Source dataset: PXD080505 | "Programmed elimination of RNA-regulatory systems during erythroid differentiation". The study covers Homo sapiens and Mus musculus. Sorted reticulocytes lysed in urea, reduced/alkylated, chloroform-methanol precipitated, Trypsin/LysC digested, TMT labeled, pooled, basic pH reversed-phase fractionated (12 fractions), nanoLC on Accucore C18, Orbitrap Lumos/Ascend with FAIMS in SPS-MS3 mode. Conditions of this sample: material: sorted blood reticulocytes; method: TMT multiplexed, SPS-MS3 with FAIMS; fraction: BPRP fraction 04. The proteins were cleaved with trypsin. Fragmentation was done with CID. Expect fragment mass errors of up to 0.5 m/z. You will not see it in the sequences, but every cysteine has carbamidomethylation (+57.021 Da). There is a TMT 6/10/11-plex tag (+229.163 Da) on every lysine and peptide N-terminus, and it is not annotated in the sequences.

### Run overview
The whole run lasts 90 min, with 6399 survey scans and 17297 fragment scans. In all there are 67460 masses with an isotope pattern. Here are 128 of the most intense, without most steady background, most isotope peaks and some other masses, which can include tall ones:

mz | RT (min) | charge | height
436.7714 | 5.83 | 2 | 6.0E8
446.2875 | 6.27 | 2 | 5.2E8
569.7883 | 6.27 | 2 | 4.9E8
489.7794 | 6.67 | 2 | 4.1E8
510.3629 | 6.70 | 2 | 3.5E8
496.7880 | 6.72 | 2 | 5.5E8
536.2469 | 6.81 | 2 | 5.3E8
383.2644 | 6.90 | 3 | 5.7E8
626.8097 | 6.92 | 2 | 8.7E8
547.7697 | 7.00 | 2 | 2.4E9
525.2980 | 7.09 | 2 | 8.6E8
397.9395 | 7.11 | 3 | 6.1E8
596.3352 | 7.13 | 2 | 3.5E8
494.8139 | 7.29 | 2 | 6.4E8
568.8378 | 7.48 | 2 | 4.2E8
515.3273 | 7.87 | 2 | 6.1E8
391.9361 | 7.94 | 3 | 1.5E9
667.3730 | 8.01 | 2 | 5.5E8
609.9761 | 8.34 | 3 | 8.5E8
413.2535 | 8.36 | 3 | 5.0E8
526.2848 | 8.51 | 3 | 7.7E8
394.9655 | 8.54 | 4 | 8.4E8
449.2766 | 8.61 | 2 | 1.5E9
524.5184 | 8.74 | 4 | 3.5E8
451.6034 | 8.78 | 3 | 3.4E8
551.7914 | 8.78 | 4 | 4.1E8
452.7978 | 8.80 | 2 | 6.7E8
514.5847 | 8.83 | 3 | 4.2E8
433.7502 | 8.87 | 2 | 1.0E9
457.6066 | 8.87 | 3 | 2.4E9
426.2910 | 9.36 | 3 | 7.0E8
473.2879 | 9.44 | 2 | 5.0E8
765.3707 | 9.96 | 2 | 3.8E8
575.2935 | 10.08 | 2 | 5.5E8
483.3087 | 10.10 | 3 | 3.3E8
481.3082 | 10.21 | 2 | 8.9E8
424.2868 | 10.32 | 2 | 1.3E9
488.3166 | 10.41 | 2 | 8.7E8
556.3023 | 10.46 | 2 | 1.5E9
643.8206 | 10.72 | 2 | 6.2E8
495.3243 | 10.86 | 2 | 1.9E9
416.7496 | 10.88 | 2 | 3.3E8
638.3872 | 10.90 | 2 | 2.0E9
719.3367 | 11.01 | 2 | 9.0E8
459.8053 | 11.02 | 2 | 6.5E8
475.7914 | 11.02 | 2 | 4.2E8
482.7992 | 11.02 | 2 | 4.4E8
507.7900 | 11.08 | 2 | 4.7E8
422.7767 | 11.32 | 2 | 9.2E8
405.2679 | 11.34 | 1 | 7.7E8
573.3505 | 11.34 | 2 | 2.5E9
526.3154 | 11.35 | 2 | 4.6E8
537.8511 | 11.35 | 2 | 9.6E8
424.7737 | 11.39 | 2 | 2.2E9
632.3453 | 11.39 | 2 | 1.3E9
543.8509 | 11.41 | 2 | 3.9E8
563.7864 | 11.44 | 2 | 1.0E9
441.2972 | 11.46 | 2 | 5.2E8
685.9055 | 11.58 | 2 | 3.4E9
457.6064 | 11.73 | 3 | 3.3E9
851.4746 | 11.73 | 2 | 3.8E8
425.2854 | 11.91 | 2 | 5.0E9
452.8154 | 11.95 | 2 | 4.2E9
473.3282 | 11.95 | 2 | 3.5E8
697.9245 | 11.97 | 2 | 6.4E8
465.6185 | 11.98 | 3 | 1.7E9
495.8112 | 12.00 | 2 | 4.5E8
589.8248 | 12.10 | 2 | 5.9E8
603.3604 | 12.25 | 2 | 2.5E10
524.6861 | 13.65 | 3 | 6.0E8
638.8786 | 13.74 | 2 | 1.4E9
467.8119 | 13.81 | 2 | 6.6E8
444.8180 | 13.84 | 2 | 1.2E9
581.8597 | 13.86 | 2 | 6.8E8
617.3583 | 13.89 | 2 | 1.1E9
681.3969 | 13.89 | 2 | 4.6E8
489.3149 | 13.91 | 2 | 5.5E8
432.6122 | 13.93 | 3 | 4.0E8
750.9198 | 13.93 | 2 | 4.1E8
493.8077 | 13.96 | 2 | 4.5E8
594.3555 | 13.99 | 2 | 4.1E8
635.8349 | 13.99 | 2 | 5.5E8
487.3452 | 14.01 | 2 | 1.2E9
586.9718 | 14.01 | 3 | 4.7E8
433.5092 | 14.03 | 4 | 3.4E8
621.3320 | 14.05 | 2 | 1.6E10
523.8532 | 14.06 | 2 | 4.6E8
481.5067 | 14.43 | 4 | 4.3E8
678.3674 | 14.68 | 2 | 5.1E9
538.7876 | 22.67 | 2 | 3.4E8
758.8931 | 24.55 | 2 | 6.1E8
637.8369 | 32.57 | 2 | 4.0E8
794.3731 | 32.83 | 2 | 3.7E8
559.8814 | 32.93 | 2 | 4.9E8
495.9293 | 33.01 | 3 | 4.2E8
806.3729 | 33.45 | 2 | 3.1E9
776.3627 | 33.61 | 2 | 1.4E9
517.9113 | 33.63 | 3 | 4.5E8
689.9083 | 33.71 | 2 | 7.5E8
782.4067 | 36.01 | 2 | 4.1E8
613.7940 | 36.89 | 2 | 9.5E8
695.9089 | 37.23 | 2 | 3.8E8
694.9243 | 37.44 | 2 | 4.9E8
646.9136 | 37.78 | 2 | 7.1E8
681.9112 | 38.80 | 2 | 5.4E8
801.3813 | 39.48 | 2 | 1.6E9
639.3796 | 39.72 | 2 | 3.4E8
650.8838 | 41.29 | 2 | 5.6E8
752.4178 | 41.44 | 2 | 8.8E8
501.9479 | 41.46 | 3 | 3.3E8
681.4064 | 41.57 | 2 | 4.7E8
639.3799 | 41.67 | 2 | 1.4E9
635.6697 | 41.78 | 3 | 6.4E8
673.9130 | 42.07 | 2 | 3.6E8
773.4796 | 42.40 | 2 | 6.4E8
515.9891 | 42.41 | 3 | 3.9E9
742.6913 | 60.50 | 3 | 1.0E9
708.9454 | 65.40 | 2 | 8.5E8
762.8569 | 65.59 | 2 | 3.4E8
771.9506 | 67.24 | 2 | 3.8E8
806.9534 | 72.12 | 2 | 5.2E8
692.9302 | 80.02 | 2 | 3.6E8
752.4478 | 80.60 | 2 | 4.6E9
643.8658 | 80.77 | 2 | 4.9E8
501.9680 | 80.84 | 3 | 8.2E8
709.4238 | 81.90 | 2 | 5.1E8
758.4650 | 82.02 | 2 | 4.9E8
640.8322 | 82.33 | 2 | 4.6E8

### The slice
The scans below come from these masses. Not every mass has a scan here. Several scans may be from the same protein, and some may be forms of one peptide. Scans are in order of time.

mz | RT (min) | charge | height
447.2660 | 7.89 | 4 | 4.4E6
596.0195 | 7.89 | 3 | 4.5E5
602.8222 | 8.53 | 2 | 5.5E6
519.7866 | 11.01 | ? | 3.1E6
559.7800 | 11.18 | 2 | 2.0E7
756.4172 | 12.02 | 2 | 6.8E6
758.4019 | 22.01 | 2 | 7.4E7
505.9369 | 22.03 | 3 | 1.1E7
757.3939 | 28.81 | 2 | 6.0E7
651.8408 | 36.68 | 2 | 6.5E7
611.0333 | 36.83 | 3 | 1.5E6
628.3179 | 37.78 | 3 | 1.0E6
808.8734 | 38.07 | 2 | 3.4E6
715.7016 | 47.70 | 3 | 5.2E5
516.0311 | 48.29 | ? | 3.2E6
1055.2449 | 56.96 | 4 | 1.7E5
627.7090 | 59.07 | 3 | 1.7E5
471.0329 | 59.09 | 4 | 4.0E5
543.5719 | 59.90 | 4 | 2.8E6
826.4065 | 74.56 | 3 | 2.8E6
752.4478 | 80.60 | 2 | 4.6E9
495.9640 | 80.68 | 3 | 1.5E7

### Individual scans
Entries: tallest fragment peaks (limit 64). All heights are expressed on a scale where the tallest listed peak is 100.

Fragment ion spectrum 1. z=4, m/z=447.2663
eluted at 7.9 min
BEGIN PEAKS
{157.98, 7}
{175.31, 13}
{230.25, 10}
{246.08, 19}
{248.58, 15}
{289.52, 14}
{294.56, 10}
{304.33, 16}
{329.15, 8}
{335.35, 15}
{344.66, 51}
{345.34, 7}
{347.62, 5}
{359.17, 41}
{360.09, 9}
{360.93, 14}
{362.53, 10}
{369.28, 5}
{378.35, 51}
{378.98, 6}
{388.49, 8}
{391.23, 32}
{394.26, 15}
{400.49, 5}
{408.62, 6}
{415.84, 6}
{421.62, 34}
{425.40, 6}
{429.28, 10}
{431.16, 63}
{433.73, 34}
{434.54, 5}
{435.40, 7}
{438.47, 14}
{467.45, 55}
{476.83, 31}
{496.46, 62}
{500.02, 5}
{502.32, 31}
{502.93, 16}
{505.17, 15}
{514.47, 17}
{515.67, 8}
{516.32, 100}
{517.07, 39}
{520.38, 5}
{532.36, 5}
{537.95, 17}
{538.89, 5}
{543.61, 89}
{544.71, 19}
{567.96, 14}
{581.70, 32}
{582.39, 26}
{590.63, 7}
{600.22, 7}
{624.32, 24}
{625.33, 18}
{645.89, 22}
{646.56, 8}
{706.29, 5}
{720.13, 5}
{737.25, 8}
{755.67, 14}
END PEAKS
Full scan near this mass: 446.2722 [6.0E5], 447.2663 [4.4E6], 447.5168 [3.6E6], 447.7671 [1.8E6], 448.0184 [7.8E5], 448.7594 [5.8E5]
Match: KHGIHMQHIAR
Probability correct: 0.99
Competing matches: nothing close
Peaks accounted for: 175.31 y1; 246.08 y2; 248.58 y4^2; 344.66 b5^3; 359.17 y3; 360.09 y3+i; 378.35 y6^2; 391.23 b3^2; 431.16 b7^3; 476.83 b8^3; 496.46 y4; 514.47 b9^3; 516.32 b5^2; 581.70 b6^2; 600.22 y10^2; 624.32 y5; 645.89 b7^2

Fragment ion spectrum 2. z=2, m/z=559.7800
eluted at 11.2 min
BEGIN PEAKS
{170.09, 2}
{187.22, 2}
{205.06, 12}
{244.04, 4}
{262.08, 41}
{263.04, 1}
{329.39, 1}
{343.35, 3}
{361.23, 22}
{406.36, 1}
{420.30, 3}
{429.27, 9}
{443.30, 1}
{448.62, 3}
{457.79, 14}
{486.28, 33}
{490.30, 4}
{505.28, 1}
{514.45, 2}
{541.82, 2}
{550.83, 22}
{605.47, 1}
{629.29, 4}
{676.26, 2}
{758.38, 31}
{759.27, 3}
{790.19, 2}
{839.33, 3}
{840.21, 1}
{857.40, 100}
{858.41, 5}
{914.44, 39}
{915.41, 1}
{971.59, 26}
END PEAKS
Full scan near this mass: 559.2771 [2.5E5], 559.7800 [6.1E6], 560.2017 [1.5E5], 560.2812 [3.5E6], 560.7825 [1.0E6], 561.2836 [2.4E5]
Match: VNADEVGGE
Probability correct: 0.99
Competing matches: nothing close
Peaks accounted for: 205.06 y2; 244.04 y3-18; 262.08 y3; 361.23 y4; 443.30 b2; 486.28 a3; 490.30 y5; 550.83 precursor-18^2; 629.29 b4; 758.38 b5; 759.27 b5+i; 839.33 b6-18; 840.21 b6-18+i; 857.40 b6; 858.41 b6+i; 914.44 b7; 915.41 b7+i; 971.59 b8

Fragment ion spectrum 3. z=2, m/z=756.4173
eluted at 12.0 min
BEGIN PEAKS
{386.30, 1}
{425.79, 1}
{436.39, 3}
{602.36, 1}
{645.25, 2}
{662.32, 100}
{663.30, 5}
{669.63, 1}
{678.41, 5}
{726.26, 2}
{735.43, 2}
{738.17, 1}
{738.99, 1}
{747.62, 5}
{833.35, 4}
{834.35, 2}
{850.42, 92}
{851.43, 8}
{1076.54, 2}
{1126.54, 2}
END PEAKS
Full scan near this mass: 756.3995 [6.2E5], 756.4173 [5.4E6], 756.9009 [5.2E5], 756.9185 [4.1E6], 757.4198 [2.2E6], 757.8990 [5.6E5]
Match: RLHVDPENFR
Probability correct: 0.99
Competing matches: nothing close
Peaks accounted for: 386.30 b1; 436.39 y3; 645.25 y5-17; 662.32 y5; 663.30 y5+i; 735.43 b4; 747.62 precursor-18^2; 833.35 b5-17; 834.35 b5-17+i; 850.42 b5; 851.43 b5+i; 1076.54 b7

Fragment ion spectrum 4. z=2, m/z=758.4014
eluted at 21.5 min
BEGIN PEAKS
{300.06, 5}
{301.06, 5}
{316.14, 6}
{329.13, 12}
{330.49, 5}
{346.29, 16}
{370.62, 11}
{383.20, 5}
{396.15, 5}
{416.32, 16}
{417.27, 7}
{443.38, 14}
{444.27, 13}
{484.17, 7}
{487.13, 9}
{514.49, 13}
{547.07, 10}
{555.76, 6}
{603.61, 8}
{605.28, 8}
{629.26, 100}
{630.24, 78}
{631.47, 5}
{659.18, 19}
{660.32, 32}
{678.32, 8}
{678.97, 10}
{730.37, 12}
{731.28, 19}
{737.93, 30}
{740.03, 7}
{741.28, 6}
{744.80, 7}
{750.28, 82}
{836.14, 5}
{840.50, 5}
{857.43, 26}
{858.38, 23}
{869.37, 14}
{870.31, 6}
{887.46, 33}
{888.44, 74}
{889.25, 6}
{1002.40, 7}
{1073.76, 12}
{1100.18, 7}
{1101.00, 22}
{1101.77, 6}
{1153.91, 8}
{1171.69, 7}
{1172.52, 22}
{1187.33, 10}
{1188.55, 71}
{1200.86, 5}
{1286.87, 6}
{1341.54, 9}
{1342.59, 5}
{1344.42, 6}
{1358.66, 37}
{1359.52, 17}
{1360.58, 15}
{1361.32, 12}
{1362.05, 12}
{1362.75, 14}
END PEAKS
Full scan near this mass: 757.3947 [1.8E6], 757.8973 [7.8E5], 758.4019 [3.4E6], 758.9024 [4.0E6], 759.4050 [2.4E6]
Relative to scan 2, the neutral mass is about 397.24 Da heavier. The peaks in common include scan 2's b2, b4 and b6. Shifted by that mass: that scan's y3 to 659.18 (y7 here), y5 to 887.46 (y9 here).
Match: VNADEVGGEALGR
Probability correct: 0.99
Competing matches: nothing close
Peaks accounted for: 329.13 b1; 330.49 y7^2; 416.32 y4; 443.38 b2; 514.49 b3; 629.26 b4; 659.18 y7; 730.37 a5; 750.28 precursor-17^2; 840.50 b6-17; 857.43 b6; 887.46 y9; 1002.40 y10; 1073.76 y11; 1171.69 b10; 1341.54 b12; 1342.59 b12+i

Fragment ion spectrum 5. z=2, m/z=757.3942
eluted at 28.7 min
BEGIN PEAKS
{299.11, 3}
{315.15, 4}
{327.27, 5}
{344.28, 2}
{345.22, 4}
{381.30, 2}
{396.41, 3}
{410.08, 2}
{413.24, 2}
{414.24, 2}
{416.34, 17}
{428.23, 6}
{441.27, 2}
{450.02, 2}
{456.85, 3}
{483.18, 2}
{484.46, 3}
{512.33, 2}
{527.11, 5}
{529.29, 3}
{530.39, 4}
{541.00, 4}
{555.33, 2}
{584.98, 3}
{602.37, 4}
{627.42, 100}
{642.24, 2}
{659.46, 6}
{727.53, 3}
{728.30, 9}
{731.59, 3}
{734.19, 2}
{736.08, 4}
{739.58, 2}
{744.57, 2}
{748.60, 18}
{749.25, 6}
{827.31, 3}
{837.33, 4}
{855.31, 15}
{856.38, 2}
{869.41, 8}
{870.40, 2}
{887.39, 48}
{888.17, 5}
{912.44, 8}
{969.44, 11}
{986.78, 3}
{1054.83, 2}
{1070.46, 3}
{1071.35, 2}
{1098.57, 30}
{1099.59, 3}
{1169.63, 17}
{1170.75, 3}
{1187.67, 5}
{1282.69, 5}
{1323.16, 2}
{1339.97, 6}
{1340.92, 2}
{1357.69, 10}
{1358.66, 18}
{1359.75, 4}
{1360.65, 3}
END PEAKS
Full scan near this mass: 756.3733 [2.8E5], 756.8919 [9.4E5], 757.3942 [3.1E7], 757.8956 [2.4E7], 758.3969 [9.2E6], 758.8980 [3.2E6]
Match: VNSD(-18.01)EVGGEALGR
Probability correct: 0.60
Competing matches: VNS(-18.01)DEVGGEALGR (confidence 0.25)
Peaks accounted for (top candidate): 327.27 y3-18; 345.22 y3; 416.34 y4; 512.33 b3-18; 530.39 b3; 602.37 y6; 627.42 b4; 659.46 y7; 728.30 a5; 748.60 precursor-18^2; 837.33 b6-18; 855.31 b6; 856.38 b6+i; 869.41 y9-18; 887.39 y9; 912.44 b7; 969.44 b8; 1098.57 b9; 1099.59 b9+i; 1169.63 b10; 1170.75 b10+i; 1282.69 b11

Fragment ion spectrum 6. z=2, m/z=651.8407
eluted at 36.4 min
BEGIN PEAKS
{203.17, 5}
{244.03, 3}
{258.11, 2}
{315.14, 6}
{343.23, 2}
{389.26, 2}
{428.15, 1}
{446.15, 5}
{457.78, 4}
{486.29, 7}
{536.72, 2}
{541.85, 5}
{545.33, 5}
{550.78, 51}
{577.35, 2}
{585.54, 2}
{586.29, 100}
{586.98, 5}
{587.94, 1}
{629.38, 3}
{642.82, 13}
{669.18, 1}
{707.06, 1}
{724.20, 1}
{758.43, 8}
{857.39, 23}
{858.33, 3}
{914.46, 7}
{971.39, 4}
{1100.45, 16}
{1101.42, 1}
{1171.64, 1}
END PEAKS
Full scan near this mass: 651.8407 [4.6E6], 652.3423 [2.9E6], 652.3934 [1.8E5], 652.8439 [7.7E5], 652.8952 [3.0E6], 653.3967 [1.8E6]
Relative to scan 2, this peptide measures about 184.12 Da heavier. Shared peaks include that scan's b4, b5, b6, b7 and b8. Moved by the same mass: scan 2's y2 to 389.26 (y4 here), y3 to 446.15 (y5 here), y4 to 545.33 (y6 here).
Match: VNADEVGGEAL
Probability correct: 0.99
Competing matches: nothing close
Peaks accounted for: 203.17 y2; 315.14 y3-17; 389.26 y4; 446.15 y5; 486.29 a3; 545.33 y6; 629.38 b4; 642.82 precursor-18^2; 758.43 b5; 857.39 b6; 858.33 b6+i; 914.46 b7; 971.39 b8; 1100.45 b9; 1101.42 b9+i; 1171.64 b10

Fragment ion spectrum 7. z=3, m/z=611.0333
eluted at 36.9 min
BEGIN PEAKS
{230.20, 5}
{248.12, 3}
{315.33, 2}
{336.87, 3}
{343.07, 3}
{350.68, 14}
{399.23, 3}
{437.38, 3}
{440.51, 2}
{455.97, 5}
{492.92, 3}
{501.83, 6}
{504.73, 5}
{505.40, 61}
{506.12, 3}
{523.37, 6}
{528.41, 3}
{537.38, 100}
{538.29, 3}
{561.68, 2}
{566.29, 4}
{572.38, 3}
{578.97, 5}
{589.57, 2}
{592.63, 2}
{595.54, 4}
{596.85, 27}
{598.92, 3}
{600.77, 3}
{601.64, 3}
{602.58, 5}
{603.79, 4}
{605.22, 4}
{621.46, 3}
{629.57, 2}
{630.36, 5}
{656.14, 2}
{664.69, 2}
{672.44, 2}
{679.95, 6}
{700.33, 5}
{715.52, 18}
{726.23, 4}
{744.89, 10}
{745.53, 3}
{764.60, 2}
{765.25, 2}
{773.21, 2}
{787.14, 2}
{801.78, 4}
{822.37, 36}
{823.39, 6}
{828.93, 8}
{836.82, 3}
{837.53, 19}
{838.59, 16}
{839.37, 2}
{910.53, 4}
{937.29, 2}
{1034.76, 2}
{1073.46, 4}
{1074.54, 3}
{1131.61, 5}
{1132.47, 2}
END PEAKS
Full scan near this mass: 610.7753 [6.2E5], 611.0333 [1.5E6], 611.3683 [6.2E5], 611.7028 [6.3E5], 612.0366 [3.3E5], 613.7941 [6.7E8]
Match: LKPPDYSVAVQR
Probability correct: 0.99
Competing matches: nothing close
Peaks accounted for: 343.07 b1; 350.68 b2^2; 505.40 b5^2; 566.29 y10^2; 572.38 y5; 630.36 b7^2; 679.95 b8^2; 700.33 b2; 715.52 b9^2; 744.89 y11^2; 822.37 y7; 823.39 y7+i; 828.93 b11^2; 1131.61 y10; 1132.47 y10+i

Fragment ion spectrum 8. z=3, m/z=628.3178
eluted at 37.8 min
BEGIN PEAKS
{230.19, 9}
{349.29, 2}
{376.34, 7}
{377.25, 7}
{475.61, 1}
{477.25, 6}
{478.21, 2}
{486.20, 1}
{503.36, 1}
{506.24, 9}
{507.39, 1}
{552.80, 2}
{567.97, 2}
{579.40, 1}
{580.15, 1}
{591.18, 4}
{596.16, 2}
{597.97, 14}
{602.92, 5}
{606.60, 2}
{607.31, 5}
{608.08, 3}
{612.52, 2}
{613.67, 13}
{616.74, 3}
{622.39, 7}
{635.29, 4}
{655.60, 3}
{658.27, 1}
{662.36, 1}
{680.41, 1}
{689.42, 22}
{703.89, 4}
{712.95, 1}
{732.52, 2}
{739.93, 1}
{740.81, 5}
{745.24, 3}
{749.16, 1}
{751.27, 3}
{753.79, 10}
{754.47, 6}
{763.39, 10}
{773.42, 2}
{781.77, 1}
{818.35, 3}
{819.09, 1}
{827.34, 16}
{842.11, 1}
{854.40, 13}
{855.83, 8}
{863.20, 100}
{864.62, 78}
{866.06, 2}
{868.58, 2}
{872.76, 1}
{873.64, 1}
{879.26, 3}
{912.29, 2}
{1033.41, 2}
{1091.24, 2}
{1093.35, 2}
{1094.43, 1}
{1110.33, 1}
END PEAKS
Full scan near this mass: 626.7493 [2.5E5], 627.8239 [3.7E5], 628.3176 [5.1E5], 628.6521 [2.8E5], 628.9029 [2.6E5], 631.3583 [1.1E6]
Match: no reliable match

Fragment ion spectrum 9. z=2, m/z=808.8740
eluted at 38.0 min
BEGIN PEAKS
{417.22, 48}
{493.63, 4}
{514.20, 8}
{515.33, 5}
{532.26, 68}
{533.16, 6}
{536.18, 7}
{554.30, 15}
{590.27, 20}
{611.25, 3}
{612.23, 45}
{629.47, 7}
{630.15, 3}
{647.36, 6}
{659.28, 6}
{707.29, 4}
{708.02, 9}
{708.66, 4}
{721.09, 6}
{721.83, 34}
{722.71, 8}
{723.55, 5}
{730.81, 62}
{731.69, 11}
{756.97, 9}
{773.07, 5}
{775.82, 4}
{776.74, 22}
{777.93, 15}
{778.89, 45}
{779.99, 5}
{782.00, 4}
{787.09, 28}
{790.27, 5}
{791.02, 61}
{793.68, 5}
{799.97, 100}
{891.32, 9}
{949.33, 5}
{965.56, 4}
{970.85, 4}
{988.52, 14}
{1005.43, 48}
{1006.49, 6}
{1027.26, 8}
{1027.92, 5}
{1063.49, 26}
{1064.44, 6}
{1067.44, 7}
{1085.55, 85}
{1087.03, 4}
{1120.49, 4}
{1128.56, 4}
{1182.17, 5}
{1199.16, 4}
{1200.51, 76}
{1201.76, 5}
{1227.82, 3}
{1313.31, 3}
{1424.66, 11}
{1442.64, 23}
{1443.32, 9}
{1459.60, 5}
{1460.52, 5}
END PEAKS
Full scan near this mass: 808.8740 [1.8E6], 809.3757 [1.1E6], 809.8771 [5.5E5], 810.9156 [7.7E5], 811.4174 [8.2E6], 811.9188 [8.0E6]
Match: no confident match

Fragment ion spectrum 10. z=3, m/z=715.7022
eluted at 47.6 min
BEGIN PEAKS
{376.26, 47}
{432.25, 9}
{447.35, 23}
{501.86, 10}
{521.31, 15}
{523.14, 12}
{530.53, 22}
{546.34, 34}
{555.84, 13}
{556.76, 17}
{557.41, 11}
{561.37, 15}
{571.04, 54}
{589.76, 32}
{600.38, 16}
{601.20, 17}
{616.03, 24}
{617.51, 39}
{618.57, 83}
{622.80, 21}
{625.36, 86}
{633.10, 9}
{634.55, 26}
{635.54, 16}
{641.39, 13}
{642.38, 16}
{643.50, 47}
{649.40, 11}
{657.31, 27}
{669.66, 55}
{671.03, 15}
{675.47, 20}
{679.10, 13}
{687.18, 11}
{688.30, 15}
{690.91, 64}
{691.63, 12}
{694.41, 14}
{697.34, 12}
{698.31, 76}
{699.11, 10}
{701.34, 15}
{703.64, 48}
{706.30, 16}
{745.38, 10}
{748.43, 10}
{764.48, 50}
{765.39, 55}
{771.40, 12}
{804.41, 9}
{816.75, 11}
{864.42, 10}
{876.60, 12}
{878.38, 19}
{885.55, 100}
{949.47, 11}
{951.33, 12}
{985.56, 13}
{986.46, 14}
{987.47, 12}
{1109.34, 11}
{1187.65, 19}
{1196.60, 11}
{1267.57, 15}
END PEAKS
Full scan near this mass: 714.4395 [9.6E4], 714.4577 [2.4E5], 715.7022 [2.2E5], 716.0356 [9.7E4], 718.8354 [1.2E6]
Match: DSFGDLSSASAIM(+15.99)GNAK
Probability correct: 0.99
Competing matches: nothing close
Peaks accounted for: 376.26 y1; 432.25 b2; 447.35 y2; 546.34 b9-18^2; 561.37 y3; 589.76 b10-18^2; 600.38 y4-18; 618.57 y4; 625.36 b11-18^2; 634.55 b11^2; 641.39 y11^2; 690.91 b12^2; 698.31 y12^2; 748.43 y5-17; 764.48 b13^2; 765.39 y5; 864.42 b6; 876.60 b16-18^2; 878.38 y6; 885.55 b16^2; 949.47 y7; 951.33 b7; 1109.34 b9; 1196.60 b10; 1267.57 b11

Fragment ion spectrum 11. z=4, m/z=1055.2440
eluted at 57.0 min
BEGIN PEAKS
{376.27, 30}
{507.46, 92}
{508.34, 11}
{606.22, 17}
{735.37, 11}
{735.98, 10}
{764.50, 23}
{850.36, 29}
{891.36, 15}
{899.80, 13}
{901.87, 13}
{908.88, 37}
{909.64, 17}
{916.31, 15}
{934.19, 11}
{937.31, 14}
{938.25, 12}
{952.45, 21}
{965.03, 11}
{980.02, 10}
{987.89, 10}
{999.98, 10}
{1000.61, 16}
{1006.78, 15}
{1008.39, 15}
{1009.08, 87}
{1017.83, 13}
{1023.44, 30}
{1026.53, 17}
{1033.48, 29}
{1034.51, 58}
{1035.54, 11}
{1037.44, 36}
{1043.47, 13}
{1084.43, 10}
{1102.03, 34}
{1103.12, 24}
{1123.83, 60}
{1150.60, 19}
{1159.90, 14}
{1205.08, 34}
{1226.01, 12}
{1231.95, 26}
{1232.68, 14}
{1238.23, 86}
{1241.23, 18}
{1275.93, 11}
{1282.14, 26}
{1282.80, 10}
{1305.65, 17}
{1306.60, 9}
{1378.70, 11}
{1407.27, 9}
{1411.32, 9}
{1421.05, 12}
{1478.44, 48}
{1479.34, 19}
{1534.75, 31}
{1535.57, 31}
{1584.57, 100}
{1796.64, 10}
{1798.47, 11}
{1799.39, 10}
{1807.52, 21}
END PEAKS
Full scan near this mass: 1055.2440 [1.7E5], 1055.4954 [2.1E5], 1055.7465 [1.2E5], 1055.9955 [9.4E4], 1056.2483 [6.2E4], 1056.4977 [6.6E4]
Match: QTSDSSVGVNHVSSTTSLGEDYEDDDLVNSDEVMK
Probability correct: 0.99
Competing matches: nothing close
Peaks accounted for: 376.27 y1; 507.46 y2; 508.34 y2+i; 606.22 y3; 735.37 y4; 764.50 b13^2; 850.36 y5; 908.88 b16^2; 916.31 b7-18; 937.31 y6; 952.45 b17^2; 1009.08 b18^2; 1033.48 y7-18; 1034.51 y7-17; 1035.54 y7-17+i; 1037.44 b19^2; 1150.60 y8; 1159.90 b21^2; 1241.23 b22^2; 1305.65 b23^2; 1378.70 y10; 1421.05 b25^2; 1478.44 b26^2; 1534.75 b27^2; 1584.57 b28^2

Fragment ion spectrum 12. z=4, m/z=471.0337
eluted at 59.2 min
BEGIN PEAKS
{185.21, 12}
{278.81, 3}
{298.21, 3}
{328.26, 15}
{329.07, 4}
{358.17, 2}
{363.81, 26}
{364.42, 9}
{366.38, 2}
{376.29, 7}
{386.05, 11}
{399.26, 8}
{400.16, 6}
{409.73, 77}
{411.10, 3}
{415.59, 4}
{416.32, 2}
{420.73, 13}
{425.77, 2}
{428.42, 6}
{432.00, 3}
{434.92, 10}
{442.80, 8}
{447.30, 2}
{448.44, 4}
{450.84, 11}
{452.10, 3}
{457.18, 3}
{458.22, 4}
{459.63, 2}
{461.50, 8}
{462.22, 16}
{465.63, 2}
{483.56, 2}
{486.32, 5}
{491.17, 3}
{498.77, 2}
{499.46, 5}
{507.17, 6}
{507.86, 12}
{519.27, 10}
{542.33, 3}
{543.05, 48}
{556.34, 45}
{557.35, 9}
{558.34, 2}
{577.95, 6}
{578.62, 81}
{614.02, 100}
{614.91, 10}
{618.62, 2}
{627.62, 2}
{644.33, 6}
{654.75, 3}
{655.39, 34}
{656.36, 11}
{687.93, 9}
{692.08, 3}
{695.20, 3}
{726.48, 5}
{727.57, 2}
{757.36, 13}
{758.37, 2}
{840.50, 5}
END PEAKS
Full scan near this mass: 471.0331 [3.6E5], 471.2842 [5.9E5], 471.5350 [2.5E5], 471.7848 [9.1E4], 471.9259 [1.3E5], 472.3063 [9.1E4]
Match: VVAGVATALGHKYH
Probability correct: 0.95
Competing matches: nothing close
Peaks accounted for: 328.26 b5^2; 363.81 b6^2; 386.05 y8^3; 409.73 y9^3; 428.42 b2; 499.46 b3; 556.34 b4; 557.35 b4+i; 578.62 y8^2; 614.02 y9^2; 655.39 b5; 656.36 b5+i; 692.08 y11^2; 726.48 b6

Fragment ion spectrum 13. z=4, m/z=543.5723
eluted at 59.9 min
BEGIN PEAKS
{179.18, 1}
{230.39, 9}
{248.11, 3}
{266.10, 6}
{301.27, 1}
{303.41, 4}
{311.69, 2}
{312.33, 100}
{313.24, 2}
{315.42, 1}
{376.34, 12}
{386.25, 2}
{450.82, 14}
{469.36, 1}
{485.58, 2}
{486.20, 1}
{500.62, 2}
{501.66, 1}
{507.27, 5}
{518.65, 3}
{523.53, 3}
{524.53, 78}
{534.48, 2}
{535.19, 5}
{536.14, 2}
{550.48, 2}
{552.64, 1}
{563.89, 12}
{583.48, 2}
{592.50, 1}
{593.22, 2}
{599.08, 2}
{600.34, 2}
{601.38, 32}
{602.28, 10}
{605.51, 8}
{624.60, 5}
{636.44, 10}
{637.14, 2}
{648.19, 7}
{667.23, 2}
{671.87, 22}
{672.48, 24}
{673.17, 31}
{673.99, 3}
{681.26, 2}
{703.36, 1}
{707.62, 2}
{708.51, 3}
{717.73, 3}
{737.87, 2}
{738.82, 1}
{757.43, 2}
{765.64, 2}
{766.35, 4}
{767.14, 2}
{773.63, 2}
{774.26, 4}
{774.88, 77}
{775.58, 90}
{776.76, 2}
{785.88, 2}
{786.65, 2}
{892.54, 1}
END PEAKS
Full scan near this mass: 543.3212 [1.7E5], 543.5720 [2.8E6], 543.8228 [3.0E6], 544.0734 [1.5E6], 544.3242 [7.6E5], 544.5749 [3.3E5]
Match: AKIELLGSYDPQK with a sodium ion in place of a proton (+21.982 Da) (unlocalised)
Probability correct: 0.40
Competing matches: something else (confidence 0.60)
Peaks accounted for: 376.34 y1; 450.82 b4^2; 523.53 y7^2; 563.89 b6^2; 601.38 y3; 602.28 y3+i; 717.73 b9^2; 757.43 y11^2; 785.88 b10^2

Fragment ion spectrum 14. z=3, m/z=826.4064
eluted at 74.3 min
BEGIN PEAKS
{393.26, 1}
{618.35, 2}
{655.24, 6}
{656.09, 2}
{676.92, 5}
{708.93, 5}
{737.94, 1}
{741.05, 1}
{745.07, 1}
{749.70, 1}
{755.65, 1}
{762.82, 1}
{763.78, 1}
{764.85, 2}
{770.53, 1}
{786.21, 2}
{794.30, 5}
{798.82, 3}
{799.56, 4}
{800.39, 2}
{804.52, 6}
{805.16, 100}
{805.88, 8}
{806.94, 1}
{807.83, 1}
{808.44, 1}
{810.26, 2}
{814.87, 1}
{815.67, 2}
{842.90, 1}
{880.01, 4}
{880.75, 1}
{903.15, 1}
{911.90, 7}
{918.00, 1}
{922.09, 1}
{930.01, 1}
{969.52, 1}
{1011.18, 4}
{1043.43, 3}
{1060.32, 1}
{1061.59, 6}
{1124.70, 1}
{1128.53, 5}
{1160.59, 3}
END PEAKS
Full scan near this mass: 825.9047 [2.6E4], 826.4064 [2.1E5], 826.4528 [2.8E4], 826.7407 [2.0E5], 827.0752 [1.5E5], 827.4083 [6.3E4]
Match: YFDSFGDLSSASAIM(+15.99)GNAK, carrying a sodium ion in place of a proton (+21.982 Da) at an undetermined site
Probability correct: 0.40
Competing matches: something else (confidence 0.60)
Peaks accounted for: 676.92 b10-18^2

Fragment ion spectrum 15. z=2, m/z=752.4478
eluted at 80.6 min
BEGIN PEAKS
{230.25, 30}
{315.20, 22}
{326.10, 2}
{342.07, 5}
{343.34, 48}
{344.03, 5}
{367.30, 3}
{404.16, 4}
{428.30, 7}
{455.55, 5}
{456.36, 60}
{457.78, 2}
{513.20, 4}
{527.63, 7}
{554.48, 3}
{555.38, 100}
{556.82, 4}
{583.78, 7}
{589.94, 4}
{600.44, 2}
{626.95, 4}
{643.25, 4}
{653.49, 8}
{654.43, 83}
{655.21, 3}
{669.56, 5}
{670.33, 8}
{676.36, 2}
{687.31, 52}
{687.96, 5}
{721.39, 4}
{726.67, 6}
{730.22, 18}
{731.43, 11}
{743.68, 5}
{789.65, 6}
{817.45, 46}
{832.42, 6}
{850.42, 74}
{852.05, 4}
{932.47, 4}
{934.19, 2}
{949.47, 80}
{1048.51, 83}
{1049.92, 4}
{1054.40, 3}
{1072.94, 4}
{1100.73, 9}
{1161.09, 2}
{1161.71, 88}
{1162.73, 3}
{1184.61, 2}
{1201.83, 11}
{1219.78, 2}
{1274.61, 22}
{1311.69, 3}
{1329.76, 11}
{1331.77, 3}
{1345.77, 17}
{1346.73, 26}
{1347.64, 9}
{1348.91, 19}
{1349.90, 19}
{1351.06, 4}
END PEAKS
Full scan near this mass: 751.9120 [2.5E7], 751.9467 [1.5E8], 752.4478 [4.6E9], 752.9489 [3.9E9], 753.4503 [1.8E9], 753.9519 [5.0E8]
Match: LLVVYPWTQR
Probability correct: 0.99
Competing matches: nothing close
Peaks accounted for: 315.20 a1; 343.34 b1; 404.16 y3; 428.30 a2; 456.36 b2; 555.38 b3; 654.43 b4; 670.33 y5-17; 687.31 y5; 817.45 b5; 832.42 y6-18; 850.42 y6; 932.47 y7-17; 949.47 y7; 1048.51 y8; 1100.73 b7; 1161.71 y9; 1162.73 y9+i; 1201.83 b8; 1311.69 b9-18; 1329.76 b9

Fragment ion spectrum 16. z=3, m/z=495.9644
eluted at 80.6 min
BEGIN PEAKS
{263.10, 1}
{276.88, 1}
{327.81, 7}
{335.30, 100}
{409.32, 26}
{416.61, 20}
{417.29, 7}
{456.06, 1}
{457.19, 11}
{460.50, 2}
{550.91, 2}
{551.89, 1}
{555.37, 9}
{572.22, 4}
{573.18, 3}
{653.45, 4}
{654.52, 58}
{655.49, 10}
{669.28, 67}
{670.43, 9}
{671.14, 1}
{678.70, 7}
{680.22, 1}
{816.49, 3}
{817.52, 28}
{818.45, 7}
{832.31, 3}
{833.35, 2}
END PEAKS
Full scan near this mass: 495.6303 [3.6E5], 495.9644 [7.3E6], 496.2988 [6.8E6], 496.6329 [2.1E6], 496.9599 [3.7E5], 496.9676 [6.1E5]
Compared with scan 15, this peptide measures about 18.01 Da lighter. The peaks in common include scan 15's b3, b4 and b5. Shifted by that mass: that scan's y5 to 669.28, y6 to 832.31.
Match: LLVVYPWT(-18.01)QR
Probability correct: 0.85
Competing matches: something else (confidence 0.15)
Peaks accounted for: 327.81 b4^2; 335.30 y5^2; 409.32 b5^2; 416.61 y6^2; 457.19 y7-18^2; 550.91 b7^2; 555.37 b3; 572.22 y4; 654.52 b4; 655.49 b4+i; 669.28 y5; 670.43 y5+i; 817.52 b5; 818.45 b5+i; 832.31 y6

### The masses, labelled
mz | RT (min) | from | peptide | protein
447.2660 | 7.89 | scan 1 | KHGIHMQHIAR | Acp1
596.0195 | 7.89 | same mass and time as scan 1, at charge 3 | KHGIHMQHIAR | Acp1
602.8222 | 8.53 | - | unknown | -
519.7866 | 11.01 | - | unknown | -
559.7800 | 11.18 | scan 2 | VNADEVGGE | a variant or close relative of Hbb-b1
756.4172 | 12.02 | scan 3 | RLHVDPENFR | a variant or close relative of Hbb-b1
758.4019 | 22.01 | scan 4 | VNADEVGGEALGR | a variant or close relative of Hbb-b1
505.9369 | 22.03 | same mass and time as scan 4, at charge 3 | VNADEVGGEALGR | a variant or close relative of Hbb-b1
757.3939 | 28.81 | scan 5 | VNSD(-18.01)EVGGEALGR (site uncertain) | Hbb-b1 (or a close relative)
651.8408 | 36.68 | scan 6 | VNADEVGGEAL | a variant or close relative of Hbb-b1
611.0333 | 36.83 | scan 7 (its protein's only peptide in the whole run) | LKPPDYSVAVQR | RAPGEF6 (rests on one peptide)
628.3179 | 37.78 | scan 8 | unknown | -
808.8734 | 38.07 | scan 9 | unknown | -
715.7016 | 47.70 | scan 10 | DSFGDLSSASAIM(+15.99)GNAK | Hbb-b1 (or a close relative)
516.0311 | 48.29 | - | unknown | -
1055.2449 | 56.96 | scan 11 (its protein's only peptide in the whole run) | QTSDSSVGVNHVSSTTSLGEDYEDDDLVNSDEVMK | Atl2 (rests on one peptide)
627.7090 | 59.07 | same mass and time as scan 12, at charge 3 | VVAGVATALGHKYH | a variant or close relative of Hbb-b1
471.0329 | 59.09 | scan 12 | VVAGVATALGHKYH | a variant or close relative of Hbb-b1
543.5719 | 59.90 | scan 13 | AKIELLGSYDPQK with a sodium ion in place of a proton (+21.982 Da); the site is not settled (only a guess) | Acp1, if the peptide is right
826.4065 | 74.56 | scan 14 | YFDSFGDLSSASAIM(+15.99)GNAK with a sodium ion in place of a proton (+21.982 Da) (unlocalised) (only a guess) | Hbb-b1 (or a close relative), if the peptide is right
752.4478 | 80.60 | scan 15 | LLVVYPWTQR | Hbb-b1 (or a close relative)
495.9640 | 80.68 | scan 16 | LLVVYPWT(-18.01)QR | Hbb-b1 (or a close relative)

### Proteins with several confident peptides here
- Scans 2, 3, 4, 5, 6, 10, 12, 15 and 16: 8 peptides of Hemoglobin subunit beta-1 (Hbb-b1, P02088) or of its close relatives. Scan 14 may belong here too.